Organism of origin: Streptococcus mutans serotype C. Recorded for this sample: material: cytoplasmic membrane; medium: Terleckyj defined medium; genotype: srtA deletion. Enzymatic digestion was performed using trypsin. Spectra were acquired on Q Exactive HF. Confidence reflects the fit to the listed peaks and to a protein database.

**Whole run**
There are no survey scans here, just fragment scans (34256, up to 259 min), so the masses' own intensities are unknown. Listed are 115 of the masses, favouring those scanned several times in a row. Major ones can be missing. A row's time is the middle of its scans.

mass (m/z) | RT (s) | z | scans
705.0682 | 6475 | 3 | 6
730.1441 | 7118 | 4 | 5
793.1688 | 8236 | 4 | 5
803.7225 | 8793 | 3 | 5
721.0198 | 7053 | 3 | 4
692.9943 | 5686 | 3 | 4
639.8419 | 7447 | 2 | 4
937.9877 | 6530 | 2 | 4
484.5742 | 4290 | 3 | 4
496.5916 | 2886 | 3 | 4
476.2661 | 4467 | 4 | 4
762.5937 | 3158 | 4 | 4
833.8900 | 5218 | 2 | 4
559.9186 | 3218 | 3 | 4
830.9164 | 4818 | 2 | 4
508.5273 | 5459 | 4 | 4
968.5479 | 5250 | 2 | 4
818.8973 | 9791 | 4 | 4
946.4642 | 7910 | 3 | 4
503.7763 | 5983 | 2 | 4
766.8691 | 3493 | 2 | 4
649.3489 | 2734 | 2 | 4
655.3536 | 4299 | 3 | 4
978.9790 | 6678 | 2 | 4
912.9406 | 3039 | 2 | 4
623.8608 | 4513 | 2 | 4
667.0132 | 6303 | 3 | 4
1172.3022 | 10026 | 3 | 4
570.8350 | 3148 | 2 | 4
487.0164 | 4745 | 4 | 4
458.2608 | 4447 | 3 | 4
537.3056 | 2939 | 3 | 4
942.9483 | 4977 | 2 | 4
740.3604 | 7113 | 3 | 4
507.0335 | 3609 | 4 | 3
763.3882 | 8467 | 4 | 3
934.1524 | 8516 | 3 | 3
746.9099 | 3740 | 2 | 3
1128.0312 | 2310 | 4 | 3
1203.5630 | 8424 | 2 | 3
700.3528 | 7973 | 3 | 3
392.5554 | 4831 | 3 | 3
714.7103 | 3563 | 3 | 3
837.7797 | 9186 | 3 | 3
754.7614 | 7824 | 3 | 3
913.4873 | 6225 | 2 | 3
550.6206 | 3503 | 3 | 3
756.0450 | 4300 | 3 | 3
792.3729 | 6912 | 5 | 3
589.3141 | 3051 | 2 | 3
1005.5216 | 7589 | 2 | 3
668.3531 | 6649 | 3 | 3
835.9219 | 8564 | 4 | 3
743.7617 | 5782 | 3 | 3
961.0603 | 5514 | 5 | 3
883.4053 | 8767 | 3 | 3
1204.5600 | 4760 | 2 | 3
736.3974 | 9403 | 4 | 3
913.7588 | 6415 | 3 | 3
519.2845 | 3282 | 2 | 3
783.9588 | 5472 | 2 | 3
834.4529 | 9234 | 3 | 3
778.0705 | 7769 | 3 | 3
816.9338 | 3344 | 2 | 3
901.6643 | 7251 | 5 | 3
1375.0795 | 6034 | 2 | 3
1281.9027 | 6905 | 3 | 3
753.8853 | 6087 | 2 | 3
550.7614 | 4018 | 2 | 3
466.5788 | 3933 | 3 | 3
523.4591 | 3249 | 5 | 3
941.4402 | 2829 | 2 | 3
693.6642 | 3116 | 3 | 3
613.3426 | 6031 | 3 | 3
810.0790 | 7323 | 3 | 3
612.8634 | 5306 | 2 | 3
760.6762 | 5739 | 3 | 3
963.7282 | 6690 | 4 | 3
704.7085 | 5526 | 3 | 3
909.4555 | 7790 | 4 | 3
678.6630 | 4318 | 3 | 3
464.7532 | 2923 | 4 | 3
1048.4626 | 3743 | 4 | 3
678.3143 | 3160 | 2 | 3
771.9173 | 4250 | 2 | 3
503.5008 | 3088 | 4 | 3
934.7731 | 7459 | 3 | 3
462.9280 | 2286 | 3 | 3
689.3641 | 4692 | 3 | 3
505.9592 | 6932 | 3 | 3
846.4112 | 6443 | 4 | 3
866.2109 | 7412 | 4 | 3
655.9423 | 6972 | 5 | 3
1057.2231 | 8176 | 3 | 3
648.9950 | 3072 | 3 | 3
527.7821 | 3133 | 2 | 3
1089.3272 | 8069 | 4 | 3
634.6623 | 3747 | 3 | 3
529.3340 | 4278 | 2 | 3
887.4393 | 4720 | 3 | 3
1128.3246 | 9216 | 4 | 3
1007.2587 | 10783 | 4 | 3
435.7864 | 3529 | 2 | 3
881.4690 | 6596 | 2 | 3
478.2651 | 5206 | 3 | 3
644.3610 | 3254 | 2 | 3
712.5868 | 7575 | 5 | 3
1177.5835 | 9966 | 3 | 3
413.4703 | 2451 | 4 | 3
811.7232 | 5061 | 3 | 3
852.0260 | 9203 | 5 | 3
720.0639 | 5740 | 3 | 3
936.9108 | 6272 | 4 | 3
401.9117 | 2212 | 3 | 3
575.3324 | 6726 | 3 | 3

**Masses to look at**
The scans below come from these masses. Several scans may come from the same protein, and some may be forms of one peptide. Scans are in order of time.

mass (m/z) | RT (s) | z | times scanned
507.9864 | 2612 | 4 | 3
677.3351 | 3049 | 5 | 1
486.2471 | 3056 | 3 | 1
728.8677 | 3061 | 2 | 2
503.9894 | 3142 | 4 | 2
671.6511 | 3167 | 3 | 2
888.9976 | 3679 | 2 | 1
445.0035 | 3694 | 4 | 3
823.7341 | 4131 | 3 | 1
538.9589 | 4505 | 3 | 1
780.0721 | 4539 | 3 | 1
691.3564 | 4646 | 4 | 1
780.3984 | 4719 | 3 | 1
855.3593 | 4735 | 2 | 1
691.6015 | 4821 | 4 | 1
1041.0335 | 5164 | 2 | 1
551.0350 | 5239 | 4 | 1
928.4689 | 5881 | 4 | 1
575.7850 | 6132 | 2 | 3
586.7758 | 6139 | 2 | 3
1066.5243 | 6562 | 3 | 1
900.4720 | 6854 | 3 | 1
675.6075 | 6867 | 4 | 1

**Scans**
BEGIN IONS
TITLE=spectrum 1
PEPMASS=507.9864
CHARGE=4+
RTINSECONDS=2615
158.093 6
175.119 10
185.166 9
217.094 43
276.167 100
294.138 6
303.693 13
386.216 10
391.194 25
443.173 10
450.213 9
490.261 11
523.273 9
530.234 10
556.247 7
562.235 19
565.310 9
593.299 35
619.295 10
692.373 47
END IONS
Candidates:
#1 SM[+15.9949]HALEEGKYTFEVDTR	high
Source protein: Large ribosomal subunit protein uL23 (rplW, A0AAX1K133)
Fragment assignments: 276.167 (y2), 391.194 (y3), 490.261 (y4), 443.173 (b4), 175.119 (y1), 158.093 (y1-NH3)

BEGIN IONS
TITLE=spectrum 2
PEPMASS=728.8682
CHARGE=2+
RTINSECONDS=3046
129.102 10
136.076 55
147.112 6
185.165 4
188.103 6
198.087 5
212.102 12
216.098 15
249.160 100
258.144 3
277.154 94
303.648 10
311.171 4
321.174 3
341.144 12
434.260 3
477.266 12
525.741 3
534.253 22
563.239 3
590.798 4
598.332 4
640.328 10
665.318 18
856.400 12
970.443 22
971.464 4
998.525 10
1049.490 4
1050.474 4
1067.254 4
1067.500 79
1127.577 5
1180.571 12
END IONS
Candidates:
#1 YLLPNESYTTQK	very high
Source protein: Dextranase (dexA, Q54443)
Fragment assignments: 249.160 (a2), 277.154 (b2), 1067.500 (y9), 136.076 (imm(Y)), 970.443 (y8), 534.253 (y9++), 856.400 (y7), 1180.571 (y10), 212.102 (PN internal), 341.144 (PNE internal), 477.266 (y4), 129.102 (y1-H2O), 640.328 (y5), 147.112 (y1), 590.798 (y10++), 1050.474 (y9-NH3), 1049.490 (y9-H2O), 525.741 (y9-NH3++), 258.144 (y2-NH3)

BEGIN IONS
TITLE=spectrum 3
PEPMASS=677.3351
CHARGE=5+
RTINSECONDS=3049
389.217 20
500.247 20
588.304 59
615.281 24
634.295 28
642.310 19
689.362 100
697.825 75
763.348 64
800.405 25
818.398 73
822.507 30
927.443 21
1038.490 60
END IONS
Candidates:
#1 KLSNNSHQEPMQMVSAANKEGAVLETAQNQK	high
Source protein: a variant or close relative of Dextranase (dexA, Q54443)
Fragment assignments: 689.362 (y6), 697.825 (b12++), 818.398 (y7), 763.348 (b13++), 1038.490 (b9), 588.304 (y5), 800.405 (y7-H2O), 927.443 (b17++), 389.217 (y3), 500.247 (y4-NH3)

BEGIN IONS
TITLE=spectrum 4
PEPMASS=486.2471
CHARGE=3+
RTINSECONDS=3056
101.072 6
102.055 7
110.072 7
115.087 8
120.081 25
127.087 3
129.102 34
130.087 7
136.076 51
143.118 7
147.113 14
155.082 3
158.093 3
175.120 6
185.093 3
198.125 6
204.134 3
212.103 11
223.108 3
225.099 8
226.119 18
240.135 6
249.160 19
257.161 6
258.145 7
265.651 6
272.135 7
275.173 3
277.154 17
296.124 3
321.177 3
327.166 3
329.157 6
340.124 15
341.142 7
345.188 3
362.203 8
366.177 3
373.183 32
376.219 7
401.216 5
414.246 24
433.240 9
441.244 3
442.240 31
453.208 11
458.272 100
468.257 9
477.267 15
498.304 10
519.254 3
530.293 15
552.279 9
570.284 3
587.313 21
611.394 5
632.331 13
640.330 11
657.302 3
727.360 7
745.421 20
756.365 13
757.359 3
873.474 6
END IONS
Same neutral mass as scan 2, in a different charge state and at about the same time. Shared peaks include that scan's b2, y1, y4 and y5.
Candidates:
#1 YLLPNESYTTQK	very high
Source protein: Dextranase (dexA, Q54443)
Fragment assignments: 136.076 (imm(Y)), 129.102 (y1-H2O), 249.160 (a2), 277.154 (b2), 477.267 (y4), 147.113 (y1), 640.330 (y5), 376.219 (y3), 130.087 (y1-NH3), 727.360 (y6), 102.055 (imm(E)), 258.145 (y2-NH3), 257.161 (y2-H2O), 101.072 (imm(Q)), 275.173 (y2)

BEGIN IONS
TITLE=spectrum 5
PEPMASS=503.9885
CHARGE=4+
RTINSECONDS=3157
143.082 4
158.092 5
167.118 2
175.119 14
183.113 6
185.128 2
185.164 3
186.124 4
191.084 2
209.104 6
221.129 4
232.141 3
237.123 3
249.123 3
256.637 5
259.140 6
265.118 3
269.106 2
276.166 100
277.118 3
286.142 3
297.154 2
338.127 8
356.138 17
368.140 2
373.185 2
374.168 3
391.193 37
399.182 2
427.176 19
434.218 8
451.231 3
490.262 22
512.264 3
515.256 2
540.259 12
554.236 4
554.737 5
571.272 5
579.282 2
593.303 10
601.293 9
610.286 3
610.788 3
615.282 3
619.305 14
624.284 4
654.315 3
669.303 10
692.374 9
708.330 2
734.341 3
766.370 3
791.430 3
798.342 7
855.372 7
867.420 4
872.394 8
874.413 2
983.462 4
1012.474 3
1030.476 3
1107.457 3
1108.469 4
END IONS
Against scan 1, this peptide measures about 15.99 Da lighter. Shared peaks include scan 1's y1, y2, y3 and y4. Moved by the same mass: scan 1's b4 to 427.176.
Candidates:
#1 SMHALEEGKYTFEVDTR	very high
Source protein: Large ribosomal subunit protein uL23 (rplW, A0AAX1K133)
Fragment assignments: 276.166 (y2), 391.193 (y3), 490.262 (y4), 427.176 (b4), 356.138 (b3), 175.119 (y1), 619.305 (y5), 540.259 (b5), 669.303 (b6), 601.293 (y5-H2O), 434.218 (y7++), 338.127 (b3-H2O), 798.342 (b7), 855.372 (b8), 209.104 (HA internal), 259.140 (y2-NH3), 158.092 (y1-NH3), 186.124 (GK internal), 867.420 (y7), 221.129 (TF-CO internal), 983.462 (b9), 624.284 (b11++), 766.370 (y6), 249.123 (TF internal), 451.231 (HALE internal), 277.118 (FE internal), 374.168 (y3-NH3), 1030.476 (y8), 512.264 (a5), 615.282 (b11-H2O++), 265.118 (YT internal), 1012.474 (y8-H2O), 237.123 (y4-NH3++), 373.185 (y3-H2O), 185.128 (AL internal), 191.084 (a2), 399.182 (a4), 269.106 (MH internal)

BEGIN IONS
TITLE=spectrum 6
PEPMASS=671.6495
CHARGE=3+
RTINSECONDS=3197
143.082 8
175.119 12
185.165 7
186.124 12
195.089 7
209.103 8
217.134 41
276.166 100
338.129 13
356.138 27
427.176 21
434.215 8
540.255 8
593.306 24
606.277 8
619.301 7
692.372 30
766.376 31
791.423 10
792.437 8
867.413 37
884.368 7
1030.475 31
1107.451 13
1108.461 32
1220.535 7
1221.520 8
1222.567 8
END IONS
The same neutral mass as scan 5, in a different charge state. Shared peaks include that scan's b5, y1, y2, y5, y6, y7, y7++ and y8.
Candidates:
#1 SMHALEEGKYTFEVDTR	very high
Source protein: Large ribosomal subunit protein uL23 (rplW, A0AAX1K133)
Fragment assignments: 276.166 (y2), 867.413 (y7), 766.376 (y6), 1030.475 (y8), 356.138 (b3), 427.176 (b4), 338.129 (b3-H2O), 175.119 (y1), 186.124 (GK internal), 434.215 (y7++), 540.255 (b5), 209.103 (HA internal), 619.301 (y5)

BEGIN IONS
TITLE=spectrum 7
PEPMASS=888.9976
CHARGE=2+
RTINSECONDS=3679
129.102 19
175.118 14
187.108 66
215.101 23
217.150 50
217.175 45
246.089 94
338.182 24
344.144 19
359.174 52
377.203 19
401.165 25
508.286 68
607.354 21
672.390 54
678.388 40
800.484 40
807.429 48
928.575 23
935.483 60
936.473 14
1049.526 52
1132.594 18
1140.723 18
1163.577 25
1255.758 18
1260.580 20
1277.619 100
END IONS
Candidates:
#1 MNLYDVIKKPVVTEK	very high
Source protein: Large ribosomal subunit protein uL23 (rplW, A0AAX1K133)
Fragment assignments: 246.089 (b2), 672.390 (y6), 359.174 (b3), 807.429 (b14-NH3++), 800.484 (y7), 928.575 (y8), 377.203 (y3), 129.102 (y1-H2O), 1255.758 (y11), 1140.723 (y10)
Apparently also in the isolation window: DVEGVNNNGAEAVGLYR, 2+, precursor 888.93. Ions: 175.118 (y1), 215.101 (b2), 338.182 (y2), 344.144 (b3), 401.165 (b4), 508.286 (y4), 607.354 (y5), 678.388 (y6), 1049.526 (y10), 1163.577 (y11), 1277.619 (y12)

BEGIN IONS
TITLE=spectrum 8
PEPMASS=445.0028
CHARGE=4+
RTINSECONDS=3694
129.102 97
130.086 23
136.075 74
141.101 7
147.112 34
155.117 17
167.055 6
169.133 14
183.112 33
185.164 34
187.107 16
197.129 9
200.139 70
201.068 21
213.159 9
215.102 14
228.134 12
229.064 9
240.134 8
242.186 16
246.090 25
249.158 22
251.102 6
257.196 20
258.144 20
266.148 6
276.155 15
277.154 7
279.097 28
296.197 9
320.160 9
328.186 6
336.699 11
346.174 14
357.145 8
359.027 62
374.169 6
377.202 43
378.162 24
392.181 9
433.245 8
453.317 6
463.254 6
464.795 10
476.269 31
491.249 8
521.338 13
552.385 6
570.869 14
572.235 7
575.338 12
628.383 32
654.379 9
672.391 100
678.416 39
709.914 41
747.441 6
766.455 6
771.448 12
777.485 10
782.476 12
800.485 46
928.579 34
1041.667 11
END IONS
The same neutral mass as scan 7, in a different charge state and at about the same time. The peaks in common include that scan's b2, y3, y6, y7 and y8.
Candidates:
#1 MNLYDVIKKPVVTEK	very high
Source protein: Large ribosomal subunit protein uL23 (rplW, A0AAX1K133)
Fragment assignments: 672.391 (y6), 129.102 (y1-H2O), 136.075 (imm(Y)), 200.139 (NL-CO internal), 800.485 (y7), 377.202 (y3), 709.914 (y12++), 928.579 (y8), 147.112 (y1), 185.164 (VI-CO internal), 628.383 (y11++), 476.269 (y4), 279.097 (YD internal), 246.090 (b2), 130.086 (y1-NH3), 249.158 (LY-CO internal), 258.144 (y2-H2O), 257.196 (KK internal), 187.107 (DV-CO internal), 242.186 (IK internal), 276.155 (y2), 215.102 (DV internal), 570.869 (y10++), 169.133 (PV-CO internal), 521.338 (y9++), 782.476 (y7-H2O), 228.134 (NL internal), 575.338 (y5), 336.699 (y6++), 1041.667 (y9), 464.795 (y8++), 229.064 (b2-NH3), 654.379 (y6-H2O), 296.197 (PVV internal), 197.129 (PV internal), 392.181 (LYD internal), 213.159 (VI internal), 491.249 (LYDV internal), 277.154 (LY internal), 453.317 (KKPV internal), 766.455 (y13++), 251.102 (YD-CO internal), 328.186 (y6-NH3++)

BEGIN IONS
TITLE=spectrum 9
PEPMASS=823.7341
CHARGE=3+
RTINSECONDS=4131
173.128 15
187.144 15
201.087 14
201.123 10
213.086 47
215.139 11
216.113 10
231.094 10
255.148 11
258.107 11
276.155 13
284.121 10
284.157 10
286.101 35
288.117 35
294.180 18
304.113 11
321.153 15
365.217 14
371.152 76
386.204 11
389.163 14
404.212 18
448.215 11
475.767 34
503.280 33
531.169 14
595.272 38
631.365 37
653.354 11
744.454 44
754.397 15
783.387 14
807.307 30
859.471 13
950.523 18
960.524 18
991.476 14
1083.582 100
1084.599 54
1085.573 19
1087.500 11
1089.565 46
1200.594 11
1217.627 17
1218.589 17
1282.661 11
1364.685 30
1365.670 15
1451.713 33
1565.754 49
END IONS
Candidates:
#1 SAETVDSTINSFQETDLKVQEK	very high
Source protein: Dextranase (dexA, Q54443)
Fragment assignments: 371.152 (b4-H2O), 1565.754 (y13), 213.086 (ET-H2O internal), 1089.565 (y9), 744.454 (y6), 631.365 (y5), 288.117 (b3), 286.101 (DST-H2O internal), 1451.713 (y12), 503.280 (y4), 1364.685 (y11), 404.212 (y3), 960.524 (y8), 1217.627 (y10), 173.128 (TV-CO internal), 187.144 (TI-CO internal), 389.163 (b4), 201.087 (AE internal), 783.387 (y13++), 991.476 (y17++), 276.155 (y2), 859.471 (y7), 1200.594 (y10-NH3), 215.139 (TI internal), 1087.500 (b11-H2O), 304.113 (DST internal), 258.107 (QE internal), 386.204 (y3-H2O), 231.094 (ET internal), 201.123 (TV internal)

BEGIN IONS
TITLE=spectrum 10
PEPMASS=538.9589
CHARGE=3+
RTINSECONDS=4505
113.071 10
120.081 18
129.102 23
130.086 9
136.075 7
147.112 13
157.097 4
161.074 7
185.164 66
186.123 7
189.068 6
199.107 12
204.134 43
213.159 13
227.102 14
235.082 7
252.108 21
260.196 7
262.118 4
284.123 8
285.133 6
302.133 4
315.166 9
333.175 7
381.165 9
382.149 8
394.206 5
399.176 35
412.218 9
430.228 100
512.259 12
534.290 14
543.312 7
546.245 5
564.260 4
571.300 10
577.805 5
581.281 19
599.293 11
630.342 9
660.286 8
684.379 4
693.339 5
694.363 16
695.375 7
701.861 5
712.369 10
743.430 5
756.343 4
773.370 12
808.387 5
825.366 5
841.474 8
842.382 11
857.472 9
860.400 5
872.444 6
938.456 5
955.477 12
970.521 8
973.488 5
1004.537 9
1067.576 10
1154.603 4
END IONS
Candidates:
#1 VIFNHFNLSIPEGK	very high
Source protein: Amino acid ABC transporter ATP-binding protein (IGS65_002405, A0AAX1K3Q5)
Fragment assignments: 430.228 (y4), 185.164 (a2), 204.134 (y2), 129.102 (y1-H2O), 120.081 (imm(F)), 227.102 (PE internal), 213.159 (b2), 147.112 (y1), 199.107 (PE-CO internal), 571.300 (y10++), 412.218 (y4-H2O), 1004.537 (y9), 857.472 (y8), 315.166 (y3-H2O), 630.342 (y6), 130.086 (y1-NH3), 284.123 (PEG internal), 333.175 (y3), 543.312 (y5), 186.123 (y2-H2O), 285.133 (HF internal), 872.444 (b7), 701.861 (y12++), 546.245 (FNHF internal), 743.430 (y7), 693.339 (y12-NH3++), 262.118 (FN internal)
Apparently also in the isolation window: NHFLSLVGMSPEETHTILK, 4+, precursor 539.03. Ions: 252.108 (b2), 260.196 (y2), 399.176 (b3), 512.259 (b4), 599.293 (b5), 841.474 (y7), 970.521 (y8), 1067.576 (y9), 1154.603 (y10)

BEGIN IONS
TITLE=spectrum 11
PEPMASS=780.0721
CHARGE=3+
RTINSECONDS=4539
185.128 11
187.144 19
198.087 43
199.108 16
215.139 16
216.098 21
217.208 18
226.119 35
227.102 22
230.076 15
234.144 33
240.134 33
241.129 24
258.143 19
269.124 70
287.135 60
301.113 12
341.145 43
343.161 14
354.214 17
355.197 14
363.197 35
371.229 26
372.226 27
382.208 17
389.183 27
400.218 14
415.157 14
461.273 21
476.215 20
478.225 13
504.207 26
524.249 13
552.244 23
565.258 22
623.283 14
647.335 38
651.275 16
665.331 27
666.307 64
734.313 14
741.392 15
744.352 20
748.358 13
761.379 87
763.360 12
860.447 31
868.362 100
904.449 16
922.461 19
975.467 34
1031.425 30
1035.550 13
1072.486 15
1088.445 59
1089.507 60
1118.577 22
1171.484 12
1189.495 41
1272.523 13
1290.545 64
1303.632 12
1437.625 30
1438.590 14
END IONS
Candidates:
#1 EKLPQYYLTLNDVNGENISK	very high
Source protein: Dextranase (dexA, Q54443)
Fragment assignments: 761.379 (y7), 1089.507 (y10), 647.335 (y6), 975.467 (y9), 234.144 (y2), 240.134 (b2-H2O), 860.447 (y8), 389.183 (PQY internal), 665.331 (PQYYL internal), 371.229 (b3), 552.244 (PQYY internal), 1118.577 (b9-H2O), 461.273 (y4), 744.352 (y7-NH3), 258.143 (b2), 922.461 (b7), 904.449 (b7-H2O), 741.392 (b6-H2O), 1072.486 (y10-NH3), 343.161 (LND internal), 415.157 (NGEN internal), 1035.550 (b8), 1303.632 (y12), 301.113 (NGE internal)
Apparently also in the isolation window: GGTAIPENYFTTGYSDTSDTSR, 3+, precursor 780.68. Ions: 216.098 (b3), 287.135 (b4), 363.197 (y3), 400.218 (b5), 478.225 (y4), 565.258 (y5), 666.307 (y6), 868.362 (y8), 1031.425 (y9), 1088.445 (y10), 1189.495 (y11), 1290.545 (y12)

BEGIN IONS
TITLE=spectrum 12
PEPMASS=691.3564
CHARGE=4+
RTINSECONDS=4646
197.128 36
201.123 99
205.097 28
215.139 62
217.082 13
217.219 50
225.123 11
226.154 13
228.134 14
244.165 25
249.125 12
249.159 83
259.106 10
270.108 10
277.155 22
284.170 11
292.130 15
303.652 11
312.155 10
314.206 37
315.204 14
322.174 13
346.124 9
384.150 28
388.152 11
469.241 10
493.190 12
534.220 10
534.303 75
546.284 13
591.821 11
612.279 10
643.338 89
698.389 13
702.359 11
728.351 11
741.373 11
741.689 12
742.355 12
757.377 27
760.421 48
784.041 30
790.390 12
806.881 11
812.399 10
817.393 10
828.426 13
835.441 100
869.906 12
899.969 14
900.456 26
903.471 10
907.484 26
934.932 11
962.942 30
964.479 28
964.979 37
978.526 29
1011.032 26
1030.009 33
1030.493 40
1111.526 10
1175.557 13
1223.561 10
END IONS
Candidates:
#1 SLIVGAYMEEPKFDDNRVPLNGAAR	high
Source protein: Dextranase (dexA, Q54443)
Fragment assignments: 835.441 (b8), 201.123 (b2), 643.338 (y17+++), 534.303 (y10++), 314.206 (b3), 1030.009 (y18++), 784.041 (y21+++), 964.479 (b9), 292.130 (GAY internal), 899.969 (y16++), 228.134 (VGA internal), 1175.557 (y21++), 698.389 (y7), 591.821 (y11++), 741.373 (y19+++), 1111.526 (y19++)

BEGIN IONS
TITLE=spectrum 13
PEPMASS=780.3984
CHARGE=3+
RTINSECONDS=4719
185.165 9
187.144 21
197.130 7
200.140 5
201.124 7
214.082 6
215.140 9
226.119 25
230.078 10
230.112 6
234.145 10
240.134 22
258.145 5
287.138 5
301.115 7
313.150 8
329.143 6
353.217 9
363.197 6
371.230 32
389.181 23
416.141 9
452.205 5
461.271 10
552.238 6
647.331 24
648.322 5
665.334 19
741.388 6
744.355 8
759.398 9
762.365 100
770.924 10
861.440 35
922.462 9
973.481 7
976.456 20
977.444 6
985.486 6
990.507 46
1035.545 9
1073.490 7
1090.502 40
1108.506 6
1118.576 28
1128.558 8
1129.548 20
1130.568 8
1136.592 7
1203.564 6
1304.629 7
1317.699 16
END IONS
Relative to scan 11, the neutral mass is about 0.98 Da heavier. Shared peaks include that scan's b2, b3, b7, b8, y2, y4 and y6. Moved by the same mass: that scan's y7 to 762.365, y8 to 861.440, y9 to 976.456, y10 to 1090.502, y12 to 1304.629.
Candidates:
#1 EKLPQYYLTLNDVN[+0.9840]GENISK	very high
Source protein: Dextranase (dexA, Q54443)
Fragment assignments: 762.365 (y7), 1090.502 (y10), 861.440 (y8), 371.230 (b3), 1118.576 (b9-H2O), 226.119 (PQ internal), 647.331 (y6), 389.181 (PQY internal), 240.134 (b2-H2O), 187.144 (LT-CO internal), 976.456 (y9), 230.078 (ND internal), 461.271 (y4), 234.145 (y2), 215.140 (LT internal), 353.217 (b3-H2O), 416.141 (N[+0.9840]GEN internal), 922.462 (b7), 1035.545 (b8), 759.398 (b6), 744.355 (y7-H2O), 301.115 (GEN internal), 1073.490 (y10-NH3), 1136.592 (b9), 197.130 (LT-H2O internal), 1304.629 (y12), 201.124 (IS internal), 1203.564 (y11), 741.388 (b6-H2O), 329.143 (NDV internal), 258.145 (b2)

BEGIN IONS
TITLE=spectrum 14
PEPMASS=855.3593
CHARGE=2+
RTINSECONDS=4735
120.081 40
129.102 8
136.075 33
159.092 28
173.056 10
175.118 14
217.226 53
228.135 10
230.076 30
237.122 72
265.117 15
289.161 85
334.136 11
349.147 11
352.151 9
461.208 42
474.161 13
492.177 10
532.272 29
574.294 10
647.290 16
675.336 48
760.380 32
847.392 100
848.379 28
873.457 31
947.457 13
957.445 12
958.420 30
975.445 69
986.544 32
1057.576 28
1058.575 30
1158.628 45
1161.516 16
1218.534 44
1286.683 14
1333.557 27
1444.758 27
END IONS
Candidates:
#1 N[+0.9840]GGFDGWQGDTIGDNR	very high
Source protein: Dextranase (dexA, Q54443)
Fragment assignments: 847.392 (y8), 289.161 (y2), 975.445 (y9), 675.336 (y6), 1218.534 (y11), 461.208 (y4), 120.081 (imm(F)), 958.420 (y9-NH3), 230.076 (b3), 159.092 (imm(W)), 1333.557 (y12), 1161.516 (y10), 175.118 (y1), 474.161 (b5-H2O), 957.445 (y9-H2O), 492.177 (b5), 574.294 (y5), 173.056 (b2)

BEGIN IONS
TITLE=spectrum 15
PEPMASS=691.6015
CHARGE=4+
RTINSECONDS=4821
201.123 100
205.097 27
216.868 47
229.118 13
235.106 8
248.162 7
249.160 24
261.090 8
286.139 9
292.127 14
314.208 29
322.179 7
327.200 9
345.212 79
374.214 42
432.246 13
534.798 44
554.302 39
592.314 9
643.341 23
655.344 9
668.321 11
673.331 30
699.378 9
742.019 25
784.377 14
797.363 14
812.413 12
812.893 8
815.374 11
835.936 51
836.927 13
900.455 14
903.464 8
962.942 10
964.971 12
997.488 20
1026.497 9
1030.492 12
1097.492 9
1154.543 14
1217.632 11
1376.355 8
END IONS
Against scan 12, this peptide measures about 0.98 Da heavier. Recurring here: scan 12's b2 and b3. Shifted by that mass, divided by the ion's charge: that scan's y7 to 699.378, y10++ to 534.798, y11++ to 592.314, y16++ to 900.455, y18++ to 1030.492.
Candidates:
#1 SLIVGAYMEEPKFDDNRVPLN[+0.9840]GAAR	high
Source protein: Dextranase (dexA, Q54443)
Fragment assignments: 201.123 (b2), 835.936 (y15++), 534.798 (y10++), 374.214 (y4), 314.208 (b3), 292.127 (GAY internal), 900.455 (y16++), 784.377 (y21+++), 964.971 (y17++), 1030.492 (y18++), 592.314 (y11++), 286.139 (LN[+0.9840]G internal), 699.378 (y7)

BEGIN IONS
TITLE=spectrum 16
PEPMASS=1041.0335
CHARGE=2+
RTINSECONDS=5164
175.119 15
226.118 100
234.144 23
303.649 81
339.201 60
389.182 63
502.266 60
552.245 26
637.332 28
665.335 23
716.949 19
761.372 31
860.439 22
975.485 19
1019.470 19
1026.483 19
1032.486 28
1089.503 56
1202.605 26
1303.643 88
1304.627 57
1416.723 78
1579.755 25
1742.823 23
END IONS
Relative to scan 11, the neutral mass is about 257.14 Da lighter. Recurring here: scan 11's y2, y7, y8, y9, y10 and y12. Moved by the same mass: scan 11's b7 to 665.335 (b5 here).
Candidates:
#1 LPQYYLTLNDVNGENISK	very high
Source protein: Dextranase (dexA, Q54443)
Fragment assignments: 226.118 (PQ internal), 1303.643 (y12), 1416.723 (y13), 389.182 (PQY internal), 502.266 (b4), 339.201 (b3), 1089.503 (y10), 761.372 (y7), 637.332 (a5), 552.245 (PQYY internal), 1202.605 (y11), 234.144 (y2), 665.335 (b5), 860.439 (y8), 975.485 (y9)

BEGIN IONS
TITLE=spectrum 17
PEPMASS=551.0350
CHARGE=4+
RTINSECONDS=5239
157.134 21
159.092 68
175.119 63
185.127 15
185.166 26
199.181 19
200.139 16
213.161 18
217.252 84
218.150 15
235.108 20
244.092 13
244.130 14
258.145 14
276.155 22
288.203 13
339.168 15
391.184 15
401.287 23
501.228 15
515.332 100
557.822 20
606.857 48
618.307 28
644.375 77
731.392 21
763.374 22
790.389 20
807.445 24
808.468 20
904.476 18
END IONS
Candidates:
#1 KNYHYQQFITAYENLLR	high
Source protein: Dextranase (dexA, Q54443)
Fragment assignments: 515.332 (y4), 644.375 (y5), 175.119 (y1), 807.445 (y6), 401.287 (y3), 288.203 (y2)

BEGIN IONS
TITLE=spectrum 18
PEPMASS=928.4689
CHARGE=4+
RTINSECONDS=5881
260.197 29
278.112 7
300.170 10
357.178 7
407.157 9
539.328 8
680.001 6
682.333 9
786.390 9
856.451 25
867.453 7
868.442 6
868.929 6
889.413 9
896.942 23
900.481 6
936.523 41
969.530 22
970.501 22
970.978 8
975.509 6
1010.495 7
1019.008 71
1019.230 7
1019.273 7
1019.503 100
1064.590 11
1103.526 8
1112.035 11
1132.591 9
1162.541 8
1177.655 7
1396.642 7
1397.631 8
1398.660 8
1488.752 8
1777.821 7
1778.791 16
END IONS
Candidates:
#1 LANSKQDVIYNELWPFGTSALGNRPQESYGDLK	high
Source protein: Dextranase (dexA, Q54443)
Fragment assignments: 1019.503 (y19++ isotope), 1019.008 (y19++), 260.197 (y2), 856.451 (b8), 896.942 (y17++), 969.530 (b9), 1112.035 (y20++), 682.333 (y6), 1132.591 (b10), 1488.752 (b13), 1103.526 (y20-NH3++), 1010.495 (b27+++), 868.442 (y16++)

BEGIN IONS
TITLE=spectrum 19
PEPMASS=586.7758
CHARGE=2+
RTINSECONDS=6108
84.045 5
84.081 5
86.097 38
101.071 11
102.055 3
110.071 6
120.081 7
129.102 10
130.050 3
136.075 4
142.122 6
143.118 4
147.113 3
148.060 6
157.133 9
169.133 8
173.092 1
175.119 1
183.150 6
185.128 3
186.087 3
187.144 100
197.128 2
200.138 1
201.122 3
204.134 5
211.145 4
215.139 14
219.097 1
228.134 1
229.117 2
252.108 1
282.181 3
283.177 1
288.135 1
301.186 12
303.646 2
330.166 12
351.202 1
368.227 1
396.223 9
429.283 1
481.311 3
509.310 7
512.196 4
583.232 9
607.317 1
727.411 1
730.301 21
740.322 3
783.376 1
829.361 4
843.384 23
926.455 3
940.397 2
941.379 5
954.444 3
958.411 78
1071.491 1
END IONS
Candidates:
#1 TIDLFAAAEAE, carrying a sodium ion in place of a proton (+21.982 Da) at an undetermined site	high
Source protein: Large ribosomal subunit protein uL23 (rplW, A0AAX1K133)
Fragment assignments: 187.144 (a2), 958.411 (y9), 86.097 (imm(L/I)), 843.384 (y8), 730.301 (y7), 215.139 (b2), 330.166 (b3), 583.232 (y6), 120.081 (imm(F)), 148.060 (y1), 84.045 (imm(E-H2O)), 512.196 (y5), 954.444 (b9), 201.122 (ID-CO internal), 102.055 (imm(E)), 926.455 (a9), 130.050 (y1-H2O), 229.117 (ID internal), 940.397 (y9-H2O), 197.128 (b2-H2O), 219.097 (y2), 1071.491 (y10)

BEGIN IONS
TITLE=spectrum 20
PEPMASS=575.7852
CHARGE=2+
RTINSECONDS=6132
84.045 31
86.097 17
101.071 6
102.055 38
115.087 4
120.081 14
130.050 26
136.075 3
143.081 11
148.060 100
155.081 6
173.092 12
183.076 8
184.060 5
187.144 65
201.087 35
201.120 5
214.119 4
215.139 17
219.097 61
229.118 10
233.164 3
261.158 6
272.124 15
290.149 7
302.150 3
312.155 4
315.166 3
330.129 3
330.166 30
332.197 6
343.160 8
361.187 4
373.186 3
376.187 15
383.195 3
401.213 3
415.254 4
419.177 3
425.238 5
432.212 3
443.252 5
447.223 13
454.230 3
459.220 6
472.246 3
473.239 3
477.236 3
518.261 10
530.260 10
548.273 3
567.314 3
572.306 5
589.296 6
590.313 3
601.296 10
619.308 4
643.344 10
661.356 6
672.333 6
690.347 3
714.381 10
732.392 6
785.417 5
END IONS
Relative to scan 19, the neutral mass is about 21.98 Da lighter. The peaks in common include that scan's b2, b3, y1 and y2.
Candidates:
#1 TIDLFAAAEAE	very high
Source protein: Large ribosomal subunit protein uL23 (rplW, A0AAX1K133)
Fragment assignments: 148.060 (y1), 187.144 (a2), 219.097 (y2), 102.055 (imm(E)), 201.087 (y2-H2O), 84.045 (imm(E-H2O)), 330.166 (b3), 130.050 (y1-H2O), 86.097 (imm(L/I)), 215.139 (b2), 272.124 (AAE internal), 376.187 (DLF internal), 120.081 (imm(F)), 447.223 (DLFA internal), 143.081 (AA internal), 714.381 (b7-H2O), 643.344 (b6-H2O), 229.118 (ID internal), 343.160 (AAAE internal), 290.149 (FAA internal), 332.197 (LFA internal), 732.392 (b7), 261.158 (LF internal), 661.356 (b6), 443.252 (b4), 425.238 (b4-H2O), 572.306 (b5-H2O), 785.417 (b8-H2O), 214.119 (AAA internal), 415.254 (a4), 361.187 (FAAA internal), 312.155 (b3-H2O), 115.087 (AA-CO internal), 233.164 (LF-CO internal), 590.313 (b5), 330.129 (y3-H2O), 419.177 (y4)

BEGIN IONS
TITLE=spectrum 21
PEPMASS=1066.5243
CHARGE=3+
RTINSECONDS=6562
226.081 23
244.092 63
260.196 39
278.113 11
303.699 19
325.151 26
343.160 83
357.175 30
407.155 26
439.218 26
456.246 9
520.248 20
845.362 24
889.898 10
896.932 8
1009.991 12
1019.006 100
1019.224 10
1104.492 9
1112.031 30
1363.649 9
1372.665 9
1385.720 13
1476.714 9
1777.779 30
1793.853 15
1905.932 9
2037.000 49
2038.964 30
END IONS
Against scan 18, this peptide measures about 513.30 Da lighter. Recurring here: that scan's y2, y17++, y19++ and y20++. Moved by the same mass: scan 18's b8 to 343.160 (b3 here), b9 to 456.246 (b4 here).
Candidates:
#1 QDVIYNELWPFGTSALGNRPQESYGDLK	high
Source protein: Dextranase (dexA, Q54443)
Fragment assignments: 1019.006 (y19++), 343.160 (b3), 244.092 (b2), 2037.000 (y19), 260.196 (y2), 1112.031 (y20++), 357.175 (NEL internal), 407.155 (YNE internal), 439.218 (b4-NH3), 325.151 (b3-H2O), 845.362 (b7-NH3), 226.081 (b2-H2O), 1009.991 (y19-H2O++), 278.113 (YN internal), 1363.649 (y12), 456.246 (b4), 896.932 (y17++)

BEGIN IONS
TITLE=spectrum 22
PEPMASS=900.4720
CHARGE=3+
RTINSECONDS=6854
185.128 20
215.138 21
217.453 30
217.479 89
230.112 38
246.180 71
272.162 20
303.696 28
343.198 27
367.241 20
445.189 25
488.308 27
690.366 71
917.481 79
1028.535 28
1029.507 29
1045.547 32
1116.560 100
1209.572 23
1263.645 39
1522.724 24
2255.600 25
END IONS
Candidates:
#1 LGITQIVVTHDMQFAQNISDEIVK	high
Source protein: Amino acid ABC transporter ATP-binding protein (IGS65_002405, A0AAX1K3Q5)
Fragment assignments: 917.481 (y8), 690.366 (y6), 246.180 (y2), 1263.645 (y11), 230.112 (TQ internal), 1045.547 (y9), 1028.535 (y9-NH3), 343.198 (ITQ internal), 488.308 (y4), 445.189 (ISDE internal), 215.138 (IT internal), 367.241 (b4-H2O)

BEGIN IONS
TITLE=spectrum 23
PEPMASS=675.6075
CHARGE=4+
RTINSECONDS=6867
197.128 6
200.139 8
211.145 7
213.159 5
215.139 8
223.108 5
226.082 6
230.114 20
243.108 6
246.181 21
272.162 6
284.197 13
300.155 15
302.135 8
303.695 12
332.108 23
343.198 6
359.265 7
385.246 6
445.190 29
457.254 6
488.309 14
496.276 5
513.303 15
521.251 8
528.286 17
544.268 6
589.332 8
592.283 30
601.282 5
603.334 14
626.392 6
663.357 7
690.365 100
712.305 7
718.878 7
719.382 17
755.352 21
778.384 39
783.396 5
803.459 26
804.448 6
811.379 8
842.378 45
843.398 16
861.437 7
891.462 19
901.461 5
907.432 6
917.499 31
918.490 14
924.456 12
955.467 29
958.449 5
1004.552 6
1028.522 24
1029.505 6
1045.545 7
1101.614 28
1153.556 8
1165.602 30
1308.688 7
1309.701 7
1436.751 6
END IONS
Same neutral mass as scan 22, at another charge and at about the same time. Shared peaks include scan 22's y2, y4, y6, y8 and y9.
Candidates:
#1 LGITQIVVTHDMQFAQNISDEIVK	very high
Source protein: Amino acid ABC transporter ATP-binding protein (IGS65_002405, A0AAX1K3Q5)
Fragment assignments: 690.365 (y6), 917.499 (y8), 592.283 (y15+++), 445.190 (ISDE internal), 803.459 (y7), 1028.522 (y9-NH3), 332.108 (SDE internal), 246.181 (y2), 513.303 (b5), 603.334 (y5), 488.309 (y4), 284.197 (b3), 589.332 (b11++), 718.878 (b13++), 359.265 (y3), 1308.688 (b12), 1309.701 (b12 isotope), 1045.545 (y9), 1436.751 (b13), 272.162 (GIT internal), 343.198 (ITQ internal), 626.392 (b6), 385.246 (b4), 496.276 (b5-NH3), 783.396 (b14-H2O++)
Apparently also in the isolation window: GIELTEAFPIISYAQAM[+15.9949]R, 3+, precursor 676.01. Ions: 300.155 (b3), 521.251 (y4), 755.352 (y6), 842.378 (y7), 861.437 (b8), 955.467 (y8), 1165.602 (y10)

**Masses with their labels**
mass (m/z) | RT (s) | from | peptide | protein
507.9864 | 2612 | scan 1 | SM[+15.9949]HALEEGKYTFEVDTR | rplW
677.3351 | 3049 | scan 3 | KLSNNSHQEPMQMVSAANKEGAVLETAQNQK | a variant or close relative of dexA
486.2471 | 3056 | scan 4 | YLLPNESYTTQK | dexA
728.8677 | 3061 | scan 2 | YLLPNESYTTQK | dexA
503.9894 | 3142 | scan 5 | SMHALEEGKYTFEVDTR | rplW
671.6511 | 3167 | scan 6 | SMHALEEGKYTFEVDTR | rplW
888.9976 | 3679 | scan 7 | MNLYDVIKKPVVTEK | rplW
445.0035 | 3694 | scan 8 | MNLYDVIKKPVVTEK | rplW
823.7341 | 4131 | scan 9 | SAETVDSTINSFQETDLKVQEK | dexA
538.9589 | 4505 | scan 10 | VIFNHFNLSIPEGK | Amino acid ABC transporter ATP-binding protein (A0AAX1K3Q5)
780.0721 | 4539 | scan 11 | EKLPQYYLTLNDVNGENISK | dexA
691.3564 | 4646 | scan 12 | SLIVGAYMEEPKFDDNRVPLNGAAR | dexA
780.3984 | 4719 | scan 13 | EKLPQYYLTLNDVN[+0.9840]GENISK | dexA
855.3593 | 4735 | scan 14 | N[+0.9840]GGFDGWQGDTIGDNR | dexA
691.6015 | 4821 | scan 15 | SLIVGAYMEEPKFDDNRVPLN[+0.9840]GAAR | dexA
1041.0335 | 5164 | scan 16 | LPQYYLTLNDVNGENISK | dexA
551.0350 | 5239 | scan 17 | KNYHYQQFITAYENLLR | dexA
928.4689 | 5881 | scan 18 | LANSKQDVIYNELWPFGTSALGNRPQESYGDLK | dexA
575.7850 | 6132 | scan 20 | TIDLFAAAEAE | rplW
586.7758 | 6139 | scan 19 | TIDLFAAAEAE, carrying a sodium ion in place of a proton (+21.982 Da) at an undetermined site | rplW
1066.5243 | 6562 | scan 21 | QDVIYNELWPFGTSALGNRPQESYGDLK | dexA
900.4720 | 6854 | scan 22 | LGITQIVVTHDMQFAQNISDEIVK | Amino acid ABC transporter ATP-binding protein (A0AAX1K3Q5)
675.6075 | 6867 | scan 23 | LGITQIVVTHDMQFAQNISDEIVK | Amino acid ABC transporter ATP-binding protein (A0AAX1K3Q5)

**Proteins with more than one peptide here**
- Scans 1, 5, 6, 7, 8, 19 and 20: 3 peptides of Large ribosomal subunit protein uL23 (rplW, A0AAX1K133). These scans cover residues 1-32 and 89-99 of its 99 residues.
- Scans 2, 3, 4, 9, 11, 12, 13, 14, 15, 16, 17, 18 and 21: 10 peptides of Dextranase (dexA, Q54443) or of its close relatives.
- Scans 10, 22 and 23: 2 peptides of Amino acid ABC transporter ATP-binding protein (IGS65_002405, A0AAX1K3Q5). These scans cover residues 15-28 and 182-205 of its 209 residues.